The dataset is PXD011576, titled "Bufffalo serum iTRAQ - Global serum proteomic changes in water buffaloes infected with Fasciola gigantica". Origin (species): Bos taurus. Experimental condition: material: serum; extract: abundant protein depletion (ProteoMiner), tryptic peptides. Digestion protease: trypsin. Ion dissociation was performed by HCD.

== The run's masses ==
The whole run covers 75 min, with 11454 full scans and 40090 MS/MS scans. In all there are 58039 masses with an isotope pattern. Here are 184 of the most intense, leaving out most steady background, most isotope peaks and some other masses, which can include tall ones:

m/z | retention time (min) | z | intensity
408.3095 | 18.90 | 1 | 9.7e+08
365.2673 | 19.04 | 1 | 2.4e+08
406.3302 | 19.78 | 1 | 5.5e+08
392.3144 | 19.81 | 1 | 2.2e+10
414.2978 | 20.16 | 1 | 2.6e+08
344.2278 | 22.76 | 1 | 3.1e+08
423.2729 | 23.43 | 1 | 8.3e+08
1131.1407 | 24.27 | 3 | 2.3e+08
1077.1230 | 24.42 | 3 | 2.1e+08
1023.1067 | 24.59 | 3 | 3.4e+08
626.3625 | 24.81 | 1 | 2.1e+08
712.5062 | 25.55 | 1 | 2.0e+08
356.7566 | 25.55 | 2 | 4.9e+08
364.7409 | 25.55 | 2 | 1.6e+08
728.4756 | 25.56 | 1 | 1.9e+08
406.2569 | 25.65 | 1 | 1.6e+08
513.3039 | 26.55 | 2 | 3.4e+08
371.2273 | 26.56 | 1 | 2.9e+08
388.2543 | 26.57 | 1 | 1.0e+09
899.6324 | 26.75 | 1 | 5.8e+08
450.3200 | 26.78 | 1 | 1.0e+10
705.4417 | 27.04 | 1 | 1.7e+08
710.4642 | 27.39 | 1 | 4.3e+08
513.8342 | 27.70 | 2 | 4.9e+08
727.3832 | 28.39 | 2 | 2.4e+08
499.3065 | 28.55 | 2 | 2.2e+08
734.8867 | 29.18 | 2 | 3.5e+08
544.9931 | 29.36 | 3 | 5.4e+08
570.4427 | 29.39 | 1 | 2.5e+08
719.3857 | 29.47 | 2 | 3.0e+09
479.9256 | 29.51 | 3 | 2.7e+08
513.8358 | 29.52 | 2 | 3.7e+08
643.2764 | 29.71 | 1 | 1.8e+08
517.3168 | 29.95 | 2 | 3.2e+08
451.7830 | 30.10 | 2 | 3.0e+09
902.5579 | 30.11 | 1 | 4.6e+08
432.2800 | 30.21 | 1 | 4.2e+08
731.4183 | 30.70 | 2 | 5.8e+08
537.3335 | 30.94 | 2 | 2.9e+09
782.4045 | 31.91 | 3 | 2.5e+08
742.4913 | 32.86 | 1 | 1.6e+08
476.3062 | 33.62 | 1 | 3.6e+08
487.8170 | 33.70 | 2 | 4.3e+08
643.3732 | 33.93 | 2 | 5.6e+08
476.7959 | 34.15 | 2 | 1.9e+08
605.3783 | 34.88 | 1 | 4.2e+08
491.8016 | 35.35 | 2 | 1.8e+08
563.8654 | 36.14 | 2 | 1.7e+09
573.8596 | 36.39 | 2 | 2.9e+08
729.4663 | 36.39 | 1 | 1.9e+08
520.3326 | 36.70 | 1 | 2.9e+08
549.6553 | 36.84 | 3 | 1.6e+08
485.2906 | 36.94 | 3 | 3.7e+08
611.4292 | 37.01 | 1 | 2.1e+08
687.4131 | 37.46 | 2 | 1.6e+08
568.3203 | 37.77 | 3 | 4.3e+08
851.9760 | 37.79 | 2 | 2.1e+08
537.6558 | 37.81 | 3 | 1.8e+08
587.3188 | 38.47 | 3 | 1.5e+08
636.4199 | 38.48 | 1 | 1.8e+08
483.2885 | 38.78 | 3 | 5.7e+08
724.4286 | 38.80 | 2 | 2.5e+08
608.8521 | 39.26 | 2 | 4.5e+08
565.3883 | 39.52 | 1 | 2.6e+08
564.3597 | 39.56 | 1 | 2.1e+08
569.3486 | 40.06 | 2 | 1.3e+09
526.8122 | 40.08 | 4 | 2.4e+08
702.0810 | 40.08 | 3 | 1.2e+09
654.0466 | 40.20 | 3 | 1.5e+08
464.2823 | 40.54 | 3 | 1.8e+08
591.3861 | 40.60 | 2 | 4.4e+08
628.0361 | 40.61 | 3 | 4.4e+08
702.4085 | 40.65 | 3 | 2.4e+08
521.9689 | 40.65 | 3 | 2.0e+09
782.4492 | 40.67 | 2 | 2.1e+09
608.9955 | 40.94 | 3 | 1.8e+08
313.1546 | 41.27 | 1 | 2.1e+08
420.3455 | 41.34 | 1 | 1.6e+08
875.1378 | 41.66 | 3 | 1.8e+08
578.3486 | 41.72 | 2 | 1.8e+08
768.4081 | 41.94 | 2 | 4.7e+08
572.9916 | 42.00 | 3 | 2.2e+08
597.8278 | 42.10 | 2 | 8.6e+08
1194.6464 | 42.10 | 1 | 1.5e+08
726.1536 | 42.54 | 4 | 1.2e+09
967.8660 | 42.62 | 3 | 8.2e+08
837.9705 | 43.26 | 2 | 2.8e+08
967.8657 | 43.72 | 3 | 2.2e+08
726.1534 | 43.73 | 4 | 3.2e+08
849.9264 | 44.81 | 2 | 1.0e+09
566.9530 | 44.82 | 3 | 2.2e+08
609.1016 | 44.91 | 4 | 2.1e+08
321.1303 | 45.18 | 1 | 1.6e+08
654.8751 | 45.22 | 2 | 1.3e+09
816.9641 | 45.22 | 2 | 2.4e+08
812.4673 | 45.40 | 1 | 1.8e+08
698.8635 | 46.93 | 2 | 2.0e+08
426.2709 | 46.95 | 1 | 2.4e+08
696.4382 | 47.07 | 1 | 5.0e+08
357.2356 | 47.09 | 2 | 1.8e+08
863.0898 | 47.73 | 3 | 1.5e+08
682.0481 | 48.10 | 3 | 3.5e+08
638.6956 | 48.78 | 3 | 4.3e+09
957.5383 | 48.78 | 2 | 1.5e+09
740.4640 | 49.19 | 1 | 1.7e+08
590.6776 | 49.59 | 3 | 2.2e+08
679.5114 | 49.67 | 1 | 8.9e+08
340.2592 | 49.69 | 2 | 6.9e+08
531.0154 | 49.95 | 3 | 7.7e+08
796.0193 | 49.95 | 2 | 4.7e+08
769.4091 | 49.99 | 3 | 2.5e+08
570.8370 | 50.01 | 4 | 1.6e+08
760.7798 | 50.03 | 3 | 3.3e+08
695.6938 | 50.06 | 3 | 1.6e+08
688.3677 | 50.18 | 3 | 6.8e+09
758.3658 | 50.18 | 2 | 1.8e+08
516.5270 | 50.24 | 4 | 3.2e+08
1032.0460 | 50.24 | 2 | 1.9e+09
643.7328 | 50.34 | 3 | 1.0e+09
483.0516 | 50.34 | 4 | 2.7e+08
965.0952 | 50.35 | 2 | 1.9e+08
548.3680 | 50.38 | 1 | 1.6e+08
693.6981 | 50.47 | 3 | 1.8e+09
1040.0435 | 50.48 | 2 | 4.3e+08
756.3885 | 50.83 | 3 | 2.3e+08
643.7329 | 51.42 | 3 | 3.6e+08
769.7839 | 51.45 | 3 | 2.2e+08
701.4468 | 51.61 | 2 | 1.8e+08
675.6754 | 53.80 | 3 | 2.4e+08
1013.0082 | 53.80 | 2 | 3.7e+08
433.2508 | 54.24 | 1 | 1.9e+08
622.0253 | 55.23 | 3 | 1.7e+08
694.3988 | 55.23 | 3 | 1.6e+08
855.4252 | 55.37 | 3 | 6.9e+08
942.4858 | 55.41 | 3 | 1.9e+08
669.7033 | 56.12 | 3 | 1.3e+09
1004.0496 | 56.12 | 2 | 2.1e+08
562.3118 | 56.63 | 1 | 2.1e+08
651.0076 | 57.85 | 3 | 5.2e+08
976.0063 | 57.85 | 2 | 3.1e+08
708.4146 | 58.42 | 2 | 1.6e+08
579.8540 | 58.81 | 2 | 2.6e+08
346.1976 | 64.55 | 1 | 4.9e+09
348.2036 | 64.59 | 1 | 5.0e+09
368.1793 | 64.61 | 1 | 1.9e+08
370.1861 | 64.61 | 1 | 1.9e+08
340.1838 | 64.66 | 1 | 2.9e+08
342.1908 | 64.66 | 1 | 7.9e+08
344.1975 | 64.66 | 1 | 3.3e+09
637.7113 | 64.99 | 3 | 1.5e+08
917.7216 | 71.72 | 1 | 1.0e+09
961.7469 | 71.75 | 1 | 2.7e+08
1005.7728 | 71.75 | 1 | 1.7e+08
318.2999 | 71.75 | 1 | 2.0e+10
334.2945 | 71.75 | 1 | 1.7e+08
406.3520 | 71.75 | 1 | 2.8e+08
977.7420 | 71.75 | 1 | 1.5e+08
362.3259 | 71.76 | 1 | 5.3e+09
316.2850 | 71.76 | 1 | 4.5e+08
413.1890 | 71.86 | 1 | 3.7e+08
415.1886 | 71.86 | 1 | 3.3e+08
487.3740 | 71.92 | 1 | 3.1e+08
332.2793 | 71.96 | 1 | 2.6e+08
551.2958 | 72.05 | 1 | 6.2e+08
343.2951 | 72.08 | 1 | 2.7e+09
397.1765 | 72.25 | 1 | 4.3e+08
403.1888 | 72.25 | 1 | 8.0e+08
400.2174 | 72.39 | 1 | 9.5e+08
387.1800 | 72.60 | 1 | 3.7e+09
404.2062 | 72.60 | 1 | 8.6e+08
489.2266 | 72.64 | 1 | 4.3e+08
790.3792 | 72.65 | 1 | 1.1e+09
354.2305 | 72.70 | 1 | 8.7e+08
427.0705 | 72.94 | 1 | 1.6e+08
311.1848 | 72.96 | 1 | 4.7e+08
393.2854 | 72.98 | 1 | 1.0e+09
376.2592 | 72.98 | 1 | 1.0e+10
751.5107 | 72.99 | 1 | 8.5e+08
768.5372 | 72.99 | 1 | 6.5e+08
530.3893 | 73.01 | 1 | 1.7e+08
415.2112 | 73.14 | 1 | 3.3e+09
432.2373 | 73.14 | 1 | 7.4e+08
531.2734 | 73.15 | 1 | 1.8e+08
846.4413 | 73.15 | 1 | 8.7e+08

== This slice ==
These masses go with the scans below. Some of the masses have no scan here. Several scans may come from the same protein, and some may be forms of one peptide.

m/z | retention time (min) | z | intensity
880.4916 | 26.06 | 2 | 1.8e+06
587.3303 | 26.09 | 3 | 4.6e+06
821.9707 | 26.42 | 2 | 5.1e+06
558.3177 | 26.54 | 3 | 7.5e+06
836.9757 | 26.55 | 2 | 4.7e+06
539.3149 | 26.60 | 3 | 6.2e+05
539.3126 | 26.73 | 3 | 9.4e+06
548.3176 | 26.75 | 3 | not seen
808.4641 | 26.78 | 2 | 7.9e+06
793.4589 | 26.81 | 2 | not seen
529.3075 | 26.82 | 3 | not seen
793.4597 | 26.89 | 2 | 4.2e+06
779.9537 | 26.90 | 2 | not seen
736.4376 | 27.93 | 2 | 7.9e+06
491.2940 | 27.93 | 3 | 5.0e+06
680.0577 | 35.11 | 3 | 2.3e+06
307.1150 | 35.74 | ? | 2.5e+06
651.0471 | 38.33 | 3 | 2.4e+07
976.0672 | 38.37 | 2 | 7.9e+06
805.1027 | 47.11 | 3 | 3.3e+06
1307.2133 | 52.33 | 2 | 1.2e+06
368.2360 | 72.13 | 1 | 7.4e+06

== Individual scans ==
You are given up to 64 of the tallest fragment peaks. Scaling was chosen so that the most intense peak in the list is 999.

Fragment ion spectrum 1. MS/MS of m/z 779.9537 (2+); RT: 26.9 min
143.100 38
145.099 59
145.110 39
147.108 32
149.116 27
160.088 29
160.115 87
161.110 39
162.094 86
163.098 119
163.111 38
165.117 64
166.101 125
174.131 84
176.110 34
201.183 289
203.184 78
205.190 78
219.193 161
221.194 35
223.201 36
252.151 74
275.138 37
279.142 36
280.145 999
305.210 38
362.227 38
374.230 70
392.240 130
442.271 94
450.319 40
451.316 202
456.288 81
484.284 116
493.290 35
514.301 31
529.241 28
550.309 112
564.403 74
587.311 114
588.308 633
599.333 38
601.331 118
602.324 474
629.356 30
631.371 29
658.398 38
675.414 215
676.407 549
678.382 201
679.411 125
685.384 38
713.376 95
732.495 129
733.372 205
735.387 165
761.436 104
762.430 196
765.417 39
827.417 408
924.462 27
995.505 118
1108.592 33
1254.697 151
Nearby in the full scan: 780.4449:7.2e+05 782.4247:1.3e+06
Proposed peptides:
#1 (itraq8)-STGYNPALK(itraq8) | 0.99
Marked peaks:
- 305.21: whole tag
- 392.24: b1
- 451.32: y1
- 493.29: b2
- 550.31: b3
- 564.40: y2
- 685.38: a4
- 713.38: b4
- 732.50: y4
- 827.42: b5
- 924.46: b6
- 995.51: b7
- 1108.59: b8

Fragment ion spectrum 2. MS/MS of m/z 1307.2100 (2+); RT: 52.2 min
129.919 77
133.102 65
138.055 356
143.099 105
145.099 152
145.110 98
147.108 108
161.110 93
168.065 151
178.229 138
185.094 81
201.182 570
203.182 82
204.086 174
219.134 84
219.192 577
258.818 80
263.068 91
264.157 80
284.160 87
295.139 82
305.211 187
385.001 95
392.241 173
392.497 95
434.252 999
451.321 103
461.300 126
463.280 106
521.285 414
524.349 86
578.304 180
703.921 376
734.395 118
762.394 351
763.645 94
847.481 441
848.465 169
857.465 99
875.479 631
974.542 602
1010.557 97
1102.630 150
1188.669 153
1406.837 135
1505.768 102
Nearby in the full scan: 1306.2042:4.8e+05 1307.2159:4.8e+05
Proposed peptides:
#1 [+304.2054]-ESGPSLVK[+304.2054]PSQTLSLTC[+58.0055]TV | 0.90
Marked peaks:
- 219.13: y2
- 305.21: whole tag
- 434.25: b1
- 521.29: b2
- 578.30: b3
- 734.40: a5
- 762.39: b5
- 847.48: a6
- 857.47: b6-H2O
- 875.48: b6
- 974.54: b7
- 1406.84: b8

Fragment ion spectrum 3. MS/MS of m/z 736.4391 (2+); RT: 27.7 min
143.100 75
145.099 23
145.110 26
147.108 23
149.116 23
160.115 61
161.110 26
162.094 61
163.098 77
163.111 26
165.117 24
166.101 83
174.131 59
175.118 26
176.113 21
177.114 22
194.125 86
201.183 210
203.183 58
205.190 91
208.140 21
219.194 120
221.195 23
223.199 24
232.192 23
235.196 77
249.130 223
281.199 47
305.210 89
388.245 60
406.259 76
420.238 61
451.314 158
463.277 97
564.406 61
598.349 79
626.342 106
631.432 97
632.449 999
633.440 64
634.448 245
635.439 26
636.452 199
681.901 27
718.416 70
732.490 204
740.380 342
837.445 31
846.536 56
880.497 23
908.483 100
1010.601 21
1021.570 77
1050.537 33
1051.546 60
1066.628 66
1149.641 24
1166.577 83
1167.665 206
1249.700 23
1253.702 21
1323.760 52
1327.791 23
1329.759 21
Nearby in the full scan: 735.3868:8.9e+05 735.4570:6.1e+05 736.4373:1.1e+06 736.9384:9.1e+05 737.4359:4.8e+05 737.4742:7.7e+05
Relative to scan 1, the neutral mass is about 87.03 Da lighter. Shared peaks include scan 1's y1, y2 and y4. Moved by the same mass: that scan's b2 to 406.26 (b1 here), b3 to 463.28 (b2 here), b4 to 626.34 (b3 here), b5 to 740.38 (b4 here), b6 to 837.45 (b5 here).
Proposed peptides:
#1 (itraq8)-TGYNPALK(itraq8) | 0.99
Marked peaks:
- 305.21: whole tag
- 406.26: b1
- 451.31: y1
- 463.28: b2
- 564.41: y2
- 598.35: a3
- 626.34: b3
- 635.44: y3
- 732.49: y4
- 740.38: b4
- 837.45: b5
- 846.54: y5
- 908.48: b6
- 1021.57: b7
- 1066.63: y7

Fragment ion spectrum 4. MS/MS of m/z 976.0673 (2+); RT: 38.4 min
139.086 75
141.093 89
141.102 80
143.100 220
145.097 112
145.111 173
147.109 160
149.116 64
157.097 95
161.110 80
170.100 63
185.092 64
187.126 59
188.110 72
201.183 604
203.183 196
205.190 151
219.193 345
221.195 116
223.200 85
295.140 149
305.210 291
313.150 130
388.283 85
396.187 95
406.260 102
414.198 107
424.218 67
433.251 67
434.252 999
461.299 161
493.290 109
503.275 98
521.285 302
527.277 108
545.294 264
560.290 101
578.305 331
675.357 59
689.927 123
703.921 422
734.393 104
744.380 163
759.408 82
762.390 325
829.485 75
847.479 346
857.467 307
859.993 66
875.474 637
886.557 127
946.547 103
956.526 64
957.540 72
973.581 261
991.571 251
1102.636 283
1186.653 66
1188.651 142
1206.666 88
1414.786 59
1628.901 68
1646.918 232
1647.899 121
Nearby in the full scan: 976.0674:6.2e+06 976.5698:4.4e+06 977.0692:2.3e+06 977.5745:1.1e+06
Compared with scan 2, this peptide measures about 662.29 Da lighter. The peaks in common include that scan's b1, b2, b3, b5 and b6.
Proposed peptides:
#1 (itraq8)-ESGPSLVK(itraq8)PSQTL | 0.99
Marked peaks:
- 157.10: internal-PS-CO
- 185.09: internal-PS
- 295.14: internal-PSQ-H2O
- 305.21: whole tag
- 313.15: internal-PSQ
- 406.26: a1
- 414.20: internal-PSQT
- 434.25: b1
- 493.29: a2
- 503.28: b2-H2O
- 521.29: b2
- 527.28: y5-H2O
- 545.29: y5
- 560.29: b3-H2O
- 578.31: b3
- 675.36: b4
- 703.92: b8 2+
- 734.39: a5
- 744.38: b5-H2O
- 762.39: b5
- 847.48: a6
- 857.47: b6-H2O
- 859.99: b11 2+
- 875.47: b6
- 956.53: b7-H2O

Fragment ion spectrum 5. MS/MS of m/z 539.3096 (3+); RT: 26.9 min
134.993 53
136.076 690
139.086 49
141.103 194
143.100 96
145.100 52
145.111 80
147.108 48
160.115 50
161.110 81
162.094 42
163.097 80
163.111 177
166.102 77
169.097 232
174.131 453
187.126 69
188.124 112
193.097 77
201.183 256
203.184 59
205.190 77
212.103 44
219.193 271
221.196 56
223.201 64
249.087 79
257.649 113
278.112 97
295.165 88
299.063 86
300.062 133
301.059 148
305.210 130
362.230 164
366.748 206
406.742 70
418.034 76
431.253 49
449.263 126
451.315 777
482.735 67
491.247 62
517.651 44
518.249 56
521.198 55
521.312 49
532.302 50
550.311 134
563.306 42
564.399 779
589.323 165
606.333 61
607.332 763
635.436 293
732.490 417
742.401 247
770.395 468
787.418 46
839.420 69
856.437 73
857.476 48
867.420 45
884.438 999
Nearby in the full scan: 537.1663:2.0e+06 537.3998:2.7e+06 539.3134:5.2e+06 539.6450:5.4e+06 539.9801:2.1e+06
Compared with scan 1, this peptide measures about 57.01 Da heavier. Shared peaks include scan 1's y1, y2 and y4. Shifted by that mass: that scan's b1 to 449.26 (b2 here), b2 to 550.31 (b3 here), b3 to 607.33 (b4 here), b4 to 770.40 (b5 here), b5 to 884.44 (b6 here).
Proposed peptides:
#1 (itraq8)-GSTGYNPALK(itraq8) | 0.99
Marked peaks:
- 136.08: imm(Y)
- 141.10: internal-PA-CO
- 169.10: internal-PA
- 212.10: internal-NP
- 278.11: internal-YN
- 305.21: whole tag
- 362.23: b1
- 366.75: y4 2+
- 431.25: b2-H2O
- 449.26: b2
- 451.32: y1
- 532.30: b3-H2O
- 550.31: b3
- 564.40: y2
- 589.32: b4-H2O
- 607.33: b4
- 635.44: y3
- 732.49: y4
- 742.40: a5
- 770.40: b5
- 856.44: a6
- 884.44: b6

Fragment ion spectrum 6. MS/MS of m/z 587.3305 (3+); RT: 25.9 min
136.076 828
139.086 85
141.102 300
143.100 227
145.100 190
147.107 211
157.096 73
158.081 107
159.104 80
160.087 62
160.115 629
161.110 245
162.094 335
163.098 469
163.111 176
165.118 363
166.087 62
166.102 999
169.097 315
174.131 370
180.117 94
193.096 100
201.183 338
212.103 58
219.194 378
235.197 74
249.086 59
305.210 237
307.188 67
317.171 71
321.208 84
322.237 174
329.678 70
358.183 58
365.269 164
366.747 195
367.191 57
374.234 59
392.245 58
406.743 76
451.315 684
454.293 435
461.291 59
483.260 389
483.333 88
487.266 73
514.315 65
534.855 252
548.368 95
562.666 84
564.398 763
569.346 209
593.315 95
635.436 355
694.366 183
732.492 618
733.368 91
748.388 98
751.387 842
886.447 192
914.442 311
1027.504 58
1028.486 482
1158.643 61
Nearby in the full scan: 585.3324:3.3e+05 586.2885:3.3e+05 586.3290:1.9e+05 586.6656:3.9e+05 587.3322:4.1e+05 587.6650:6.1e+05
Relative to scan 5, the neutral mass is about 144.06 Da heavier. Shared peaks include that scan's y1, y2, y3, y4 and y4 2+. Moved by the same mass: scan 5's b2 to 593.32 (b4 here), b3 to 694.37 (b5 here), b4 to 751.39 (b6 here), b5 to 914.44 (b7 here), b6 to 1028.49 (b8 here).
Proposed peptides:
#1 (itraq8)-SGGSTGYNPALK(itraq8) | 0.99
Marked peaks:
- 136.08: imm(Y)
- 305.21: whole tag
- 366.75: y4 2+
- 392.25: b1
- 451.32: y1
- 564.40: y2
- 593.32: b4
- 635.44: y3
- 694.37: b5
- 732.49: y4
- 733.37: b6-H2O
- 751.39: b6
- 886.45: a7
- 914.44: b7
- 1028.49: b8

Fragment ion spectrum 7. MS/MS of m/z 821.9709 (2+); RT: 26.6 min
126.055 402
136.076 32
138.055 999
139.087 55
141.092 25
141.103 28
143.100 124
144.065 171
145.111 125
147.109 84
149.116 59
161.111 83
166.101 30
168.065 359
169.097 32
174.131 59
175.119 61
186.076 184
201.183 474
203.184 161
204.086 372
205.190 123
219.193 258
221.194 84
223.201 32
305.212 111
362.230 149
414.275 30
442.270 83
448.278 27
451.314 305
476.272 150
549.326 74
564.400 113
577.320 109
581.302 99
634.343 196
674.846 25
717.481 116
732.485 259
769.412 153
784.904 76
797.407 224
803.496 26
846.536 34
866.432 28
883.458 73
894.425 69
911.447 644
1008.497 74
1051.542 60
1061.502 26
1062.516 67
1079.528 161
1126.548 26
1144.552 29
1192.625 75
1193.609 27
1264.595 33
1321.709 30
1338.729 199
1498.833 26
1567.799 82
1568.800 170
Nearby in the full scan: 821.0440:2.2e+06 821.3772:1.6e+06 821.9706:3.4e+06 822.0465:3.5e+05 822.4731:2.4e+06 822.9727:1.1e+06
Against scan 3, this peptide measures about 171.06 Da heavier. Shared peaks include scan 3's y1, y2, y4 and y5. Moved by the same mass: that scan's b1 to 577.32 (b3 here), b2 to 634.34 (b4 here), b3 to 797.41 (b5 here), b4 to 911.45 (b6 here), b5 to 1008.50 (b7 here).
Proposed peptides:
#1 (itraq8)-GNTGYNPALK(itraq8) | 0.99
Marked peaks:
- 136.08: imm(Y)
- 305.21: whole tag
- 362.23: b1
- 448.28: a2
- 451.31: y1
- 476.27: b2
- 549.33: a3
- 564.40: y2
- 577.32: b3
- 634.34: b4
- 732.49: y4
- 769.41: a5
- 797.41: b5
- 846.54: y5
- 894.43: b6-NH3
- 911.45: b6
- 1008.50: b7
- 1051.54: a8
- 1062.52: b8-NH3
- 1079.53: b8
- 1192.63: b9

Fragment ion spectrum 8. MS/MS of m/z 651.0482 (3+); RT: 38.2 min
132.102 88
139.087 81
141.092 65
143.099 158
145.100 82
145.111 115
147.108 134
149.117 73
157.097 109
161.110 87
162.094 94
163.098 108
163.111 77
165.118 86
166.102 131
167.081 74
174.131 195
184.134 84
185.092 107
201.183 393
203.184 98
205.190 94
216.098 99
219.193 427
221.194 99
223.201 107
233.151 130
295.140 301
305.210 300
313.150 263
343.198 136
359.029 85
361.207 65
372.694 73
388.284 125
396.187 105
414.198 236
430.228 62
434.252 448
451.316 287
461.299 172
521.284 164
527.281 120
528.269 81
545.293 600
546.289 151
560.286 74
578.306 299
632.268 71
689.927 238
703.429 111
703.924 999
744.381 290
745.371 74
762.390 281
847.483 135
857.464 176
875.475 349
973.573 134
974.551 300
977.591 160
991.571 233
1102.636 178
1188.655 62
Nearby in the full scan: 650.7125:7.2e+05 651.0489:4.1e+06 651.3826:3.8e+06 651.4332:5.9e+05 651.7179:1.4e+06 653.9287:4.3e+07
Same neutral mass as scan 4, in a different charge state and at about the same time. The peaks in common include scan 4's b1, b2, b3, b5, b6, b8 2+ and y5.
Proposed peptides:
#1 (itraq8)-ESGPSLVK(itraq8)PSQTL | 0.99
Marked peaks:
- 132.10: y1
- 157.10: internal-PS-CO
- 167.08: internal-PS-H2O
- 185.09: internal-PS
- 216.10: internal-SQ
- 233.15: y2
- 295.14: internal-PSQ-H2O
- 305.21: whole tag
- 313.15: internal-PSQ
- 343.20: y3-H2O
- 361.21: y3
- 414.20: internal-PSQT
- 430.23: y4-H2O
- 434.25: b1
- 521.28: b2
- 527.28: y5-H2O
- 528.27: y5-NH3
- 545.29: y5
- 578.31: b3
- 703.92: b8 2+
- 744.38: b5-H2O
- 762.39: b5
- 847.48: a6
- 857.46: b6-H2O
- 875.48: b6
- 974.55: b7
- 977.59: y6

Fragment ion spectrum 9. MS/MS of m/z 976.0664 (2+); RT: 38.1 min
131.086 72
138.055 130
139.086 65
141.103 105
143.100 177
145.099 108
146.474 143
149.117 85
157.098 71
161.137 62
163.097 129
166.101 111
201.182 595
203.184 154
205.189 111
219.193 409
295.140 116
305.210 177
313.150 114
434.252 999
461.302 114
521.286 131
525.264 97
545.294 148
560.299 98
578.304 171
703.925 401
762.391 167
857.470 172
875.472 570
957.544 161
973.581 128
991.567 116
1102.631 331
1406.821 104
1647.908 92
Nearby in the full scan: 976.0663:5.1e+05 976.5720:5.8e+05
The same precursor as scan 4 and at about the same time. Recurring here: that scan's b1, b2, b3, b5, b6, b8 2+ and y5.
Proposed peptides:
#1 (itraq8)-ESGPSLVK(itraq8)PSQTL | 0.99
Marked peaks:
- 295.14: internal-PSQ-H2O
- 305.21: whole tag
- 313.15: internal-PSQ
- 434.25: b1
- 521.29: b2
- 545.29: y5
- 560.30: b3-H2O
- 578.30: b3
- 703.93: b8 2+
- 762.39: b5
- 857.47: b6-H2O
- 875.47: b6
- 1406.82: b8

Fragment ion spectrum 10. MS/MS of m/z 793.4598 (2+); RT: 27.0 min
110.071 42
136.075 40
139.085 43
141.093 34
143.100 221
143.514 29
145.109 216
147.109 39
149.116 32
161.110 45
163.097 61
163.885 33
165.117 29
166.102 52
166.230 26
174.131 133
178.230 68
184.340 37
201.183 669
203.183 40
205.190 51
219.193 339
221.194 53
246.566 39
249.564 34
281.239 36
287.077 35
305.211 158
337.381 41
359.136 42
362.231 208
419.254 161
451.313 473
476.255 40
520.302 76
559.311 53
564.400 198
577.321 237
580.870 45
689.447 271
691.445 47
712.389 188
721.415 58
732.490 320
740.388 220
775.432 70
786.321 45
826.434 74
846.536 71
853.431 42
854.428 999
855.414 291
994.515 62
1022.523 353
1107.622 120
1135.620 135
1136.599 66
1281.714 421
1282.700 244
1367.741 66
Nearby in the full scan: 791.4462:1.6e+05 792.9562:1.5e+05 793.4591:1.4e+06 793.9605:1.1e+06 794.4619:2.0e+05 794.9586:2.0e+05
Compared with scan 7, this peptide measures about 57.02 Da lighter. Recurring here: that scan's y1, y2, y4 and y5. Moved by the same mass: that scan's b2 to 419.25 (b1 here), b3 to 520.30 (b2 here), b4 to 577.32 (b3 here), b5 to 740.39 (b4 here), b6 to 854.43 (b5 here).
Proposed peptides:
#1 (itraq8)-NTGYNPALK(itraq8) | 0.99
Marked peaks:
- 136.08: imm(Y)
- 305.21: whole tag
- 419.25: b1
- 451.31: y1
- 520.30: b2
- 559.31: b3-H2O
- 564.40: y2
- 577.32: b3
- 712.39: a4
- 732.49: y4
- 740.39: b4
- 826.43: a5
- 846.54: y5
- 854.43: b5
- 1022.52: b7

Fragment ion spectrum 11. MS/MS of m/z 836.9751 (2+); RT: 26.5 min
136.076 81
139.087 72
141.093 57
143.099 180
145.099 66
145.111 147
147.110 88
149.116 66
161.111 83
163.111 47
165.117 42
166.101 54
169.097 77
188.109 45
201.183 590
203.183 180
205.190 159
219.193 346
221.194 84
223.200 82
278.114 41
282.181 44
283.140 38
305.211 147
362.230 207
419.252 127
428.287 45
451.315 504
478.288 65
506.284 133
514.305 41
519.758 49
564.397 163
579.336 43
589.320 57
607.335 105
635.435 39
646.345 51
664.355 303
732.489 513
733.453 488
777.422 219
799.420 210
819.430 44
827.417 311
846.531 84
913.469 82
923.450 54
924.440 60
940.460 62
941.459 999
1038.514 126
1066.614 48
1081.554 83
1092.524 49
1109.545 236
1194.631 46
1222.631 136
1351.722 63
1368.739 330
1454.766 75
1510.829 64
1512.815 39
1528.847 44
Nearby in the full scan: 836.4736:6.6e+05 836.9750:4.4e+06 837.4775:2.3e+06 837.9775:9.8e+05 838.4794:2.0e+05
Against scan 5, this peptide measures about 57.03 Da heavier. Recurring here: that scan's b1, y1, y2, y3 and y4. Shifted by that mass: scan 5's b2 to 506.28 (b3 here), b3 to 607.34 (b4 here), b4 to 664.36 (b5 here), b5 to 827.42 (b6 here), b6 to 941.46 (b7 here).
Proposed peptides:
#1 (itraq8)-GGSTGYNPALK(itraq8) | 0.99
Marked peaks:
- 136.08: imm(Y)
- 169.10: internal-PA
- 278.11: internal-YN
- 282.18: internal-PAL
- 283.14: internal-NPA
- 305.21: whole tag
- 362.23: b1
- 419.25: b2
- 451.32: y1
- 478.29: a3
- 506.28: b3
- 564.40: y2
- 579.34: a4
- 589.32: b4-H2O
- 607.34: b4
- 635.44: y3
- 646.35: b5-H2O
- 664.36: b5
- 732.49: y4
- 799.42: a6
- 827.42: b6
- 846.53: y5
- 913.47: a7
- 923.45: b7-H2O
- 924.44: b7-NH3
- 941.46: b7
- 1038.51: b8
- 1066.61: y7
- 1081.55: a9
- 1092.52: b9-NH3
- 1109.55: b9
- 1194.63: a10
- 1222.63: b10

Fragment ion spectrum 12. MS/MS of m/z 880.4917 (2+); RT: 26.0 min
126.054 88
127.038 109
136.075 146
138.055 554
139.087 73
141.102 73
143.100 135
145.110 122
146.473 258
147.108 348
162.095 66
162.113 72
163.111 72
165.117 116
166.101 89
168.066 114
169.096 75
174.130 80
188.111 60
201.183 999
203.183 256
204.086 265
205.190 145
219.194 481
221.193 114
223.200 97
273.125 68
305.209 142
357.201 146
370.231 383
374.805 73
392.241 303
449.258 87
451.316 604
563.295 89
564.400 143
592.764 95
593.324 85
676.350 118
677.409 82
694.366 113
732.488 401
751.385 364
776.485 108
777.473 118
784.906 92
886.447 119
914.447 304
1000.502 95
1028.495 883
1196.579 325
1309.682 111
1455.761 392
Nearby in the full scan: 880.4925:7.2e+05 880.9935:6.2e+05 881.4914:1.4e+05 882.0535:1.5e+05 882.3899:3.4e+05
The same neutral mass as scan 6, at another charge and at about the same time. Recurring here: that scan's b1, b5, b6, b7, b8, y1, y2 and y4.
Proposed peptides:
#1 (itraq8)-SGGSTGYNPALK(itraq8) | 0.99
Marked peaks:
- 136.08: imm(Y)
- 305.21: whole tag
- 392.24: b1
- 451.32: y1
- 564.40: y2
- 676.35: b5-H2O
- 694.37: b5
- 732.49: y4
- 751.39: b6
- 886.45: a7
- 914.45: b7
- 1028.50: b8
- 1196.58: b10

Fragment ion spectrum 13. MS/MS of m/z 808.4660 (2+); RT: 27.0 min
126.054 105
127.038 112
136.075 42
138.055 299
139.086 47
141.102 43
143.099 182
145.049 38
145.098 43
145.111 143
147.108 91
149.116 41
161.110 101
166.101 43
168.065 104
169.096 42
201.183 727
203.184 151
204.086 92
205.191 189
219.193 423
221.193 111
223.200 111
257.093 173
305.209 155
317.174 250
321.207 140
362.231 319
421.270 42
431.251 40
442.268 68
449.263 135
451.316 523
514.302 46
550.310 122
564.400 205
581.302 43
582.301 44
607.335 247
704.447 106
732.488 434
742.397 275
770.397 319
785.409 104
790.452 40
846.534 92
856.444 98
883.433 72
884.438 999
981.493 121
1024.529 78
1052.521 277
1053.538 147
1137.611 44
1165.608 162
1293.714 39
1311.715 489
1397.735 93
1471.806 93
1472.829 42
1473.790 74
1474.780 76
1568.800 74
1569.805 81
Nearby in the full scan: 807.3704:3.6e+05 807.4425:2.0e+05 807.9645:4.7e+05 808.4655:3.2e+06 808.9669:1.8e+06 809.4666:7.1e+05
The same neutral mass as scan 5, at another charge and at about the same time. The peaks in common include scan 5's b2, b3, b4, b5, b6, y1, y2 and y4.
Proposed peptides:
#1 (itraq8)-GSTGYNPALK(itraq8) | 0.99
Marked peaks:
- 136.08: imm(Y)
- 305.21: whole tag
- 362.23: b1
- 421.27: a2
- 431.25: b2-H2O
- 449.26: b2
- 451.32: y1
- 550.31: b3
- 564.40: y2
- 607.34: b4
- 732.49: y4
- 742.40: a5
- 770.40: b5
- 846.53: y5
- 856.44: a6
- 884.44: b6
- 981.49: b7
- 1024.53: a8
- 1052.52: b8
- 1137.61: a9
- 1165.61: b9

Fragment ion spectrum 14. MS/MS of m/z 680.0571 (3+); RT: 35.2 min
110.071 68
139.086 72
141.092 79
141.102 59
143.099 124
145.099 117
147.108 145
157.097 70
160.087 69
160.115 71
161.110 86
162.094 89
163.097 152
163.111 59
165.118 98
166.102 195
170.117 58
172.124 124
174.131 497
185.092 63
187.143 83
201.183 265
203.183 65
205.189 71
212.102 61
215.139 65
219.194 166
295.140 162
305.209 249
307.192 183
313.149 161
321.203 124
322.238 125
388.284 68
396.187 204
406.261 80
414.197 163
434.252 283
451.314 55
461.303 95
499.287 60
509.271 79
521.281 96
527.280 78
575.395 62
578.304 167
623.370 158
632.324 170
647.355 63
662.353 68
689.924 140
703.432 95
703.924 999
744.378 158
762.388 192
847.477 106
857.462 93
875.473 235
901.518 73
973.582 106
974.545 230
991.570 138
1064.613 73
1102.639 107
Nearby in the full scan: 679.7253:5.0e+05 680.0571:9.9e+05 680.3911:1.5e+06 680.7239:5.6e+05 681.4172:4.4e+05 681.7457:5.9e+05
Compared with scan 8, the neutral mass is about 87.03 Da heavier. The peaks in common include scan 8's b1, b2, b3, b5, b6, b7 and b8 2+. Shifted by that mass: that scan's y5 to 632.32 (y6 here), y6 to 1064.61 (y7 here).
Proposed peptides:
#1 (itraq8)-ESGPSLVK(itraq8)PSQTLS | 0.99
Marked peaks:
- 295.14: internal-PSQ-H2O
- 305.21: whole tag
- 313.15: internal-PSQ
- 406.26: a1
- 414.20: internal-PSQT
- 434.25: b1
- 521.28: b2
- 527.28: internal-PSQTL
- 578.30: b3
- 632.32: y6
- 703.92: b8 2+
- 744.38: b5-H2O
- 762.39: b5
- 847.48: a6
- 857.46: b6-H2O
- 875.47: b6
- 901.52: b12-H2O 2+
- 974.55: b7
- 1064.61: y7

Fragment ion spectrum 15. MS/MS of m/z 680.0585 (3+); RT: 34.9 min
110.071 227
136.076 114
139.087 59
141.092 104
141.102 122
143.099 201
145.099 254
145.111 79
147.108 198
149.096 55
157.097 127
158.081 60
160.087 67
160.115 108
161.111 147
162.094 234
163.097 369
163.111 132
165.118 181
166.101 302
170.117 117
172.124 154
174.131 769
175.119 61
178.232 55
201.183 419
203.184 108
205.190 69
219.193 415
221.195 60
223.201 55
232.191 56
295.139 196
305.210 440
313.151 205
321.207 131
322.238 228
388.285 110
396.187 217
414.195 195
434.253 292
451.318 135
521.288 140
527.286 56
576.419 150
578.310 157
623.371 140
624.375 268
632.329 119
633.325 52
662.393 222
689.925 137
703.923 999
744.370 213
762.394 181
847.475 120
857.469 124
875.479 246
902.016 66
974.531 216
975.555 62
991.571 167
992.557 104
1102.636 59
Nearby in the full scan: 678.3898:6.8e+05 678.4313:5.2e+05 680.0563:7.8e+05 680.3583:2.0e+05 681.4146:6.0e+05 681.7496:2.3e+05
The same precursor as scan 14 and at about the same time. Recurring here: scan 14's b1, b2, b3, b5, b6, b7, b8 2+ and y6.
Proposed peptides:
#1 (itraq8)-ESGPSLVK(itraq8)PSQTLS | 0.99
Marked peaks:
- 295.14: internal-PSQ-H2O
- 305.21: whole tag
- 313.15: internal-PSQ
- 414.20: internal-PSQT
- 434.25: b1
- 521.29: b2
- 527.29: internal-PSQTL
- 578.31: b3
- 632.33: y6
- 703.92: b8 2+
- 744.37: b5-H2O
- 762.39: b5
- 857.47: b6-H2O
- 875.48: b6
- 902.02: b12-NH3 2+
- 974.53: b7

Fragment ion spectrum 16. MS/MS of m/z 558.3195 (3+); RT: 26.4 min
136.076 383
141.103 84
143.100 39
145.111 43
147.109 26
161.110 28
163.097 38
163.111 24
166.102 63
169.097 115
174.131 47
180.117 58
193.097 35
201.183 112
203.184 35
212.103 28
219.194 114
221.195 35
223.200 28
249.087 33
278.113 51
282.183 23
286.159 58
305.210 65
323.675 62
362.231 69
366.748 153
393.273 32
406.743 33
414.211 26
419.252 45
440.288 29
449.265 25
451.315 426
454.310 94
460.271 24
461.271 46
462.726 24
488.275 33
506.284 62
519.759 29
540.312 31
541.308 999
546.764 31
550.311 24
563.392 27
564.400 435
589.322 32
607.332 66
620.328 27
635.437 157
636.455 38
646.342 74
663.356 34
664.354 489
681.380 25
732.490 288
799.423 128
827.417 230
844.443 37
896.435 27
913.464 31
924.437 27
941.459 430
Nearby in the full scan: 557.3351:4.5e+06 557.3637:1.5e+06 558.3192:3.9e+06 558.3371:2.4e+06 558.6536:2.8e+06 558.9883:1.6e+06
The same neutral mass as scan 11, at another charge and at about the same time. Recurring here: scan 11's b4, b5, b6, b7, y1, y2, y3 and y4.
Proposed peptides:
#1 (itraq8)-GGSTGYNPALK(itraq8) | 0.99
Marked peaks:
- 136.08: imm(Y)
- 141.10: internal-PA-CO
- 169.10: internal-PA
- 212.10: internal-NP
- 278.11: internal-YN
- 305.21: whole tag
- 362.23: b1
- 366.75: y4 2+
- 419.25: b2
- 451.32: y1
- 488.28: b3-H2O
- 506.28: b3
- 564.40: y2
- 589.32: b4-H2O
- 607.33: b4
- 635.44: y3
- 646.34: b5-H2O
- 664.35: b5
- 732.49: y4
- 799.42: a6
- 827.42: b6
- 913.46: a7
- 924.44: b7-NH3
- 941.46: b7

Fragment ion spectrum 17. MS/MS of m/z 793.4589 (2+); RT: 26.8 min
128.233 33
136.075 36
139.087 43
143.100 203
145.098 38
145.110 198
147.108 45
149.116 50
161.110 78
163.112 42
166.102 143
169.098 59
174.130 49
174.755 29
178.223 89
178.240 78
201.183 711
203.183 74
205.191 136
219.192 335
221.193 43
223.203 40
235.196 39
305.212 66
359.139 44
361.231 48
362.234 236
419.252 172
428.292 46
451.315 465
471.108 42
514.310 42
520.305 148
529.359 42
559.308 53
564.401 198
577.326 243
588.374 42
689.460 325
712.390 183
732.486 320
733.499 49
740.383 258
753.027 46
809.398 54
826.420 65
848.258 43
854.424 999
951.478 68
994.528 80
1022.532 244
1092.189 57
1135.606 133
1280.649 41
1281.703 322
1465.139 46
Same precursor as scan 10 and at about the same time. The peaks in common include that scan's b1, b2, b3, b4, b5, y1, y2 and y4.
Proposed peptides:
#1 (itraq8)-NTGYNPALK(itraq8) | 0.99
Marked peaks:
- 136.08: imm(Y)
- 169.10: internal-PA
- 305.21: whole tag
- 419.25: b1
- 451.32: y1
- 520.31: b2
- 559.31: b3-H2O
- 564.40: y2
- 577.33: b3
- 712.39: a4
- 732.49: y4
- 740.38: b4
- 854.42: b5
- 951.48: b6
- 1135.61: b8

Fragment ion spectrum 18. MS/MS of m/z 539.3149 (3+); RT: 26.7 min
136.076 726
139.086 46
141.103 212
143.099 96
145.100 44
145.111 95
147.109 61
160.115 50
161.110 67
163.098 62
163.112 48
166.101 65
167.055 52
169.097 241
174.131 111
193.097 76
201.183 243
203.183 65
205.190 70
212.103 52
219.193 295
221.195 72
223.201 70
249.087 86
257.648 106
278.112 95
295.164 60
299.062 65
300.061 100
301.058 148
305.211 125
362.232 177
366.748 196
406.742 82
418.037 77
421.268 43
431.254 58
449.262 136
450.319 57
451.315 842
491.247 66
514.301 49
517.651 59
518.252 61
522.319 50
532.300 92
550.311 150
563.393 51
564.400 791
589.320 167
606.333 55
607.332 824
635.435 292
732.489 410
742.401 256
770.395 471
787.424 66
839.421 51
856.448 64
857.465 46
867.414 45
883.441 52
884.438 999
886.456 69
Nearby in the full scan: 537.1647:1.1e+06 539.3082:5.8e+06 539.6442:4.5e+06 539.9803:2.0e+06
The same neutral mass as scan 13, at another charge and at about the same time. The peaks in common include scan 13's b2, b3, b4, b5, b6, y1, y2 and y4.
Proposed peptides:
#1 (itraq8)-GSTGYNPALK(itraq8) | 0.99
Marked peaks:
- 136.08: imm(Y)
- 141.10: internal-PA-CO
- 169.10: internal-PA
- 212.10: internal-NP
- 278.11: internal-YN
- 305.21: whole tag
- 362.23: b1
- 366.75: y4 2+
- 421.27: a2
- 431.25: b2-H2O
- 449.26: b2
- 451.32: y1
- 522.32: a3
- 532.30: b3-H2O
- 550.31: b3
- 564.40: y2
- 589.32: b4-H2O
- 607.33: b4
- 635.44: y3
- 732.49: y4
- 742.40: a5
- 770.40: b5
- 856.45: a6
- 867.41: b6-NH3
- 884.44: b6

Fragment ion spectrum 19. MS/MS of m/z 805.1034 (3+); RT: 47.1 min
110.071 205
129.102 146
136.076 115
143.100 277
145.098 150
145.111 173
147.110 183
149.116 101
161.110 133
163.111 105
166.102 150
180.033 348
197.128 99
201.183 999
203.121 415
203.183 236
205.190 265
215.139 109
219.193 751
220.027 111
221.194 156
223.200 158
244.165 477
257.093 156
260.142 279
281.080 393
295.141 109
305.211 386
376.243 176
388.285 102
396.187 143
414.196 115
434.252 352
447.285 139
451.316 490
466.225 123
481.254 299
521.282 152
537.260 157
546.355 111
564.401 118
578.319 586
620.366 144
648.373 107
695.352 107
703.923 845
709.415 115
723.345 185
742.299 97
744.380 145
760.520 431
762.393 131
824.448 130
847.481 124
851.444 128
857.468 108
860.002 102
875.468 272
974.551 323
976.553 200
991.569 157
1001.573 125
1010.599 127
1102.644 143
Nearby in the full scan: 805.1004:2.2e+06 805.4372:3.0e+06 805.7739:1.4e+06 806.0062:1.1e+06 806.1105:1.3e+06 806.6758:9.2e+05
Relative to scan 2, this peptide measures about 200.12 Da lighter. Recurring here: scan 2's b1, b2, b5, b6 and b7.
Proposed peptides:
#1 [+304.2054]-ESGPSLVK[+304.2054]PSQTLSLTC[+58.0055] | 0.90
Marked peaks:
- 180.03: y1
- 281.08: y2
- 305.21: whole tag
- 414.20: internal-PSQT
- 434.25: b1
- 521.28: b2
- 578.32: b3
- 703.92: b8 2+
- 744.38: b5-H2O
- 762.39: b5
- 847.48: a6
- 857.47: b6-H2O
- 860.00: b11 2+
- 875.47: b6
- 974.55: b7
- 1001.57: b14-H2O 2+
- 1010.60: b14 2+

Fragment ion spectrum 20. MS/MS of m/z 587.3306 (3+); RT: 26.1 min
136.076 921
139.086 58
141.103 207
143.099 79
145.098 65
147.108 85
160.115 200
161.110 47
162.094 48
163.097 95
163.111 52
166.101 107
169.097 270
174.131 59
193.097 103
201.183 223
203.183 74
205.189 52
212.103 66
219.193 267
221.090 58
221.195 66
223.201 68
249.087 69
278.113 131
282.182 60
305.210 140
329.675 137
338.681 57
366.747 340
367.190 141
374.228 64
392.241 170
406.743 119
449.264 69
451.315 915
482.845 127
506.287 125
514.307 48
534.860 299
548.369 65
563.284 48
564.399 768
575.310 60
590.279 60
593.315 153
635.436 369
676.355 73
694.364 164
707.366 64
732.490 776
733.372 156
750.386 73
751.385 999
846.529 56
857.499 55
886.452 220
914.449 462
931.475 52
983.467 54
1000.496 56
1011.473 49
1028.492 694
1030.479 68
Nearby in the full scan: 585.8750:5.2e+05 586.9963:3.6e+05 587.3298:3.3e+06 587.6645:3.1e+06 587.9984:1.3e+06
Same precursor as scan 6 and at about the same time. Shared peaks include scan 6's b6, b7, b8, y1, y2, y3, y4 and y4 2+.
Proposed peptides:
#1 (itraq8)-SGGSTGYNPALK(itraq8) | 0.99
Marked peaks:
- 136.08: imm(Y)
- 141.10: internal-PA-CO
- 169.10: internal-PA
- 193.10: internal-GY-CO
- 212.10: internal-NP
- 221.09: internal-GY
- 278.11: internal-YN
- 282.18: internal-PAL
- 305.21: whole tag
- 366.75: y4 2+
- 392.24: b1
- 449.26: b2
- 451.32: y1
- 506.29: b3
- 564.40: y2
- 575.31: b4-H2O
- 593.32: b4
- 635.44: y3
- 676.36: b5-H2O
- 694.36: b5
- 732.49: y4
- 733.37: b6-H2O
- 751.39: b6
- 846.53: y5
- 886.45: a7
- 914.45: b7
- 1000.50: a8
- 1011.47: b8-NH3
- 1028.49: b8

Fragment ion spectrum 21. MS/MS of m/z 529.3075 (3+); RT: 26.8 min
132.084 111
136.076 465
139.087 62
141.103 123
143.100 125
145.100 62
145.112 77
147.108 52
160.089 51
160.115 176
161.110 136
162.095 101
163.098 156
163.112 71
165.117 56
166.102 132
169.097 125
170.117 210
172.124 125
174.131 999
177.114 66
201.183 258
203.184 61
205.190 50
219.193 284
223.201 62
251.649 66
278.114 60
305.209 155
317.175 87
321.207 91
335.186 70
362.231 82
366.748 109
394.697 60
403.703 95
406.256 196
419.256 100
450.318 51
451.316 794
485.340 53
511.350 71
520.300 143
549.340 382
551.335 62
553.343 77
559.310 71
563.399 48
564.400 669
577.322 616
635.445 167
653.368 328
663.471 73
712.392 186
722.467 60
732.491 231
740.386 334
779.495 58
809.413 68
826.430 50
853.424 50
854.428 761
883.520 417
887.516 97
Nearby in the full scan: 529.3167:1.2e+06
The same neutral mass as scan 17, in a different charge state and at about the same time. The peaks in common include scan 17's b1, b2, b3, b4, b5, y1, y2 and y4.
Proposed peptides:
#1 (itraq8)-NTGYNPALK(itraq8) | 0.99
Marked peaks:
- 136.08: imm(Y)
- 141.10: internal-PA-CO
- 169.10: internal-PA
- 278.11: internal-YN
- 305.21: whole tag
- 366.75: y4 2+
- 419.26: b1
- 451.32: y1
- 520.30: b2
- 559.31: b3-H2O
- 564.40: y2
- 577.32: b3
- 712.39: a4
- 732.49: y4
- 740.39: b4
- 826.43: a5
- 854.43: b5

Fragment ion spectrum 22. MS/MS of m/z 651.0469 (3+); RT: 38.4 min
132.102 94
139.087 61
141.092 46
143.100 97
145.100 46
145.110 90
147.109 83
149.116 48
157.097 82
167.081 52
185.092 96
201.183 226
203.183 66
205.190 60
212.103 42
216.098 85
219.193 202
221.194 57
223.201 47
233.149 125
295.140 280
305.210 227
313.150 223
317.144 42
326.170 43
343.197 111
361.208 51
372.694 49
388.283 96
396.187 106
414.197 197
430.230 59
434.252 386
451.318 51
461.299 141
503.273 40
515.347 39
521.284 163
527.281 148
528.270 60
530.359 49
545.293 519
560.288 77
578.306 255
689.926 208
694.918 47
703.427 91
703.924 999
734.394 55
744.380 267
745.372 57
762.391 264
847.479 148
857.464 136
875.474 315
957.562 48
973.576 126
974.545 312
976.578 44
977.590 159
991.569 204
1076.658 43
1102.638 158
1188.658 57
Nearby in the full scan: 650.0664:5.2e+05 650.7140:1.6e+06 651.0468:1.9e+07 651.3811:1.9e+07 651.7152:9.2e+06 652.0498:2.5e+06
The same neutral mass as scan 9, in a different charge state and at about the same time. Shared peaks include scan 9's b1, b2, b3, b5, b6, b8 2+ and y5.
Proposed peptides:
#1 (itraq8)-ESGPSLVK(itraq8)PSQTL | 0.99
Marked peaks:
- 132.10: y1
- 157.10: internal-PS-CO
- 167.08: internal-PS-H2O
- 185.09: internal-PS
- 216.10: internal-SQ
- 233.15: y2
- 295.14: internal-PSQ-H2O
- 305.21: whole tag
- 313.15: internal-PSQ
- 317.14: internal-SQT
- 343.20: y3-H2O
- 361.21: y3
- 414.20: internal-PSQT
- 430.23: y4-H2O
- 434.25: b1
- 503.27: b2-H2O
- 521.28: b2
- 527.28: y5-H2O
- 528.27: y5-NH3
- 530.36: internal-K(itraq8)P
- 545.29: y5
- 560.29: b3-H2O
- 578.31: b3
- 694.92: b8-H2O 2+
- 703.92: b8 2+
- 734.39: a5
- 744.38: b5-H2O
- 762.39: b5
- 847.48: a6
- 857.46: b6-H2O
- 875.47: b6
- 974.55: b7
- 977.59: y6
- 1076.66: y7

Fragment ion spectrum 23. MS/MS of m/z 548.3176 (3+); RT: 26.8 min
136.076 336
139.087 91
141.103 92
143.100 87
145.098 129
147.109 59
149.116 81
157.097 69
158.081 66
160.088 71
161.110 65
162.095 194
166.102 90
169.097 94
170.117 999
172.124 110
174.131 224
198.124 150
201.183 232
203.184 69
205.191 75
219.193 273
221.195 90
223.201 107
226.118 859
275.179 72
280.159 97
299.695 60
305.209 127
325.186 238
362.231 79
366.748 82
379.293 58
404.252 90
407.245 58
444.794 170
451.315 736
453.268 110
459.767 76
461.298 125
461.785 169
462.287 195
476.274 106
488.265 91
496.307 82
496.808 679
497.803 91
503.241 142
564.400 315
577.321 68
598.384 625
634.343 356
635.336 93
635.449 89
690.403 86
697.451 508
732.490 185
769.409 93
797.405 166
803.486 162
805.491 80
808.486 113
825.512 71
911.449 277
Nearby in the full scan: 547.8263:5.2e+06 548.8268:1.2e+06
Same neutral mass as scan 7, in a different charge state and at about the same time. The peaks in common include scan 7's b2, b3, b4, b5, b6, y1, y2 and y4.
Proposed peptides:
#1 (itraq8)-GNTGYNPALK(itraq8) | 0.99
Marked peaks:
- 136.08: imm(Y)
- 305.21: whole tag
- 362.23: b1
- 366.75: y4 2+
- 451.32: y1
- 476.27: b2
- 564.40: y2
- 577.32: b3
- 634.34: b4
- 732.49: y4
- 769.41: a5
- 797.41: b5
- 911.45: b6

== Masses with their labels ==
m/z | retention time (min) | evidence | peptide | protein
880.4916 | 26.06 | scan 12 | (itraq8)-SGGSTGYNPALK(itraq8) | Ig-like domain-containing protein (A0AAA9SHI3)
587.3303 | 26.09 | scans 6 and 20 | (itraq8)-SGGSTGYNPALK(itraq8) | Ig-like domain-containing protein (A0AAA9SHI3)
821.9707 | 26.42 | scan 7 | (itraq8)-GNTGYNPALK(itraq8) | a variant or close relative of Ig-like domain-containing protein (A0AAA9SHI3)
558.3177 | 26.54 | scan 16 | (itraq8)-GGSTGYNPALK(itraq8) | Ig-like domain-containing protein (A0AAA9SHI3)
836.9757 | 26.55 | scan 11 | (itraq8)-GGSTGYNPALK(itraq8) | Ig-like domain-containing protein (A0AAA9SHI3)
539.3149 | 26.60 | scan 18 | (itraq8)-GSTGYNPALK(itraq8) | Ig-like domain-containing protein (A0AAA9SHI3)
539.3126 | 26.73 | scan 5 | (itraq8)-GSTGYNPALK(itraq8) | Ig-like domain-containing protein (A0AAA9SHI3)
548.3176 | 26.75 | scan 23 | (itraq8)-GNTGYNPALK(itraq8) | a variant or close relative of Ig-like domain-containing protein (A0AAA9SHI3)
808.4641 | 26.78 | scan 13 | (itraq8)-GSTGYNPALK(itraq8) | Ig-like domain-containing protein (A0AAA9SHI3)
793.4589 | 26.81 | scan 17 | (itraq8)-NTGYNPALK(itraq8) | a variant or close relative of Ig-like domain-containing protein (A0AAA9SHI3)
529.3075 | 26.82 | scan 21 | (itraq8)-NTGYNPALK(itraq8) | a variant or close relative of Ig-like domain-containing protein (A0AAA9SHI3)
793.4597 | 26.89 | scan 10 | (itraq8)-NTGYNPALK(itraq8) | a variant or close relative of Ig-like domain-containing protein (A0AAA9SHI3)
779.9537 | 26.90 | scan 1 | (itraq8)-STGYNPALK(itraq8) | Ig-like domain-containing protein (A0AAA9SHI3)
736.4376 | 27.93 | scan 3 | (itraq8)-TGYNPALK(itraq8) | Ig-like domain-containing protein (A0AAA9SHI3)
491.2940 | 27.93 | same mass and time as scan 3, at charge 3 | (itraq8)-TGYNPALK(itraq8) | Ig-like domain-containing protein (A0AAA9SHI3)
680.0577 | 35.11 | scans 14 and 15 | (itraq8)-ESGPSLVK(itraq8)PSQTLS | Ig-like domain-containing protein (A0AAA9SHI3)
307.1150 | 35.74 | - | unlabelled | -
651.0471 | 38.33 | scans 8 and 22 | (itraq8)-ESGPSLVK(itraq8)PSQTL | Ig-like domain-containing protein (A0AAA9SHI3)
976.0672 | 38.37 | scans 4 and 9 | (itraq8)-ESGPSLVK(itraq8)PSQTL | Ig-like domain-containing protein (A0AAA9SHI3)
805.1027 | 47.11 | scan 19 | [+304.2054]-ESGPSLVK[+304.2054]PSQTLSLTC[+58.0055] | Ig-like domain-containing protein (A0AAA9SHI3)
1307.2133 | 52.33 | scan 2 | [+304.2054]-ESGPSLVK[+304.2054]PSQTLSLTC[+58.0055]TV | Ig-like domain-containing protein (A0AAA9SHI3)
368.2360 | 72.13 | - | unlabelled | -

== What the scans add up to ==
- Scans 1, 2, 3, 4, 5, 6, 7, 8, 9, 10, 11, 12, 13, 14, 15, 16, 17, 18, 19, 20, 21, 22 and 23: 11 peptides of Ig-like domain-containing protein (A0AAA9SHI3, Bos taurus) or of its close relatives.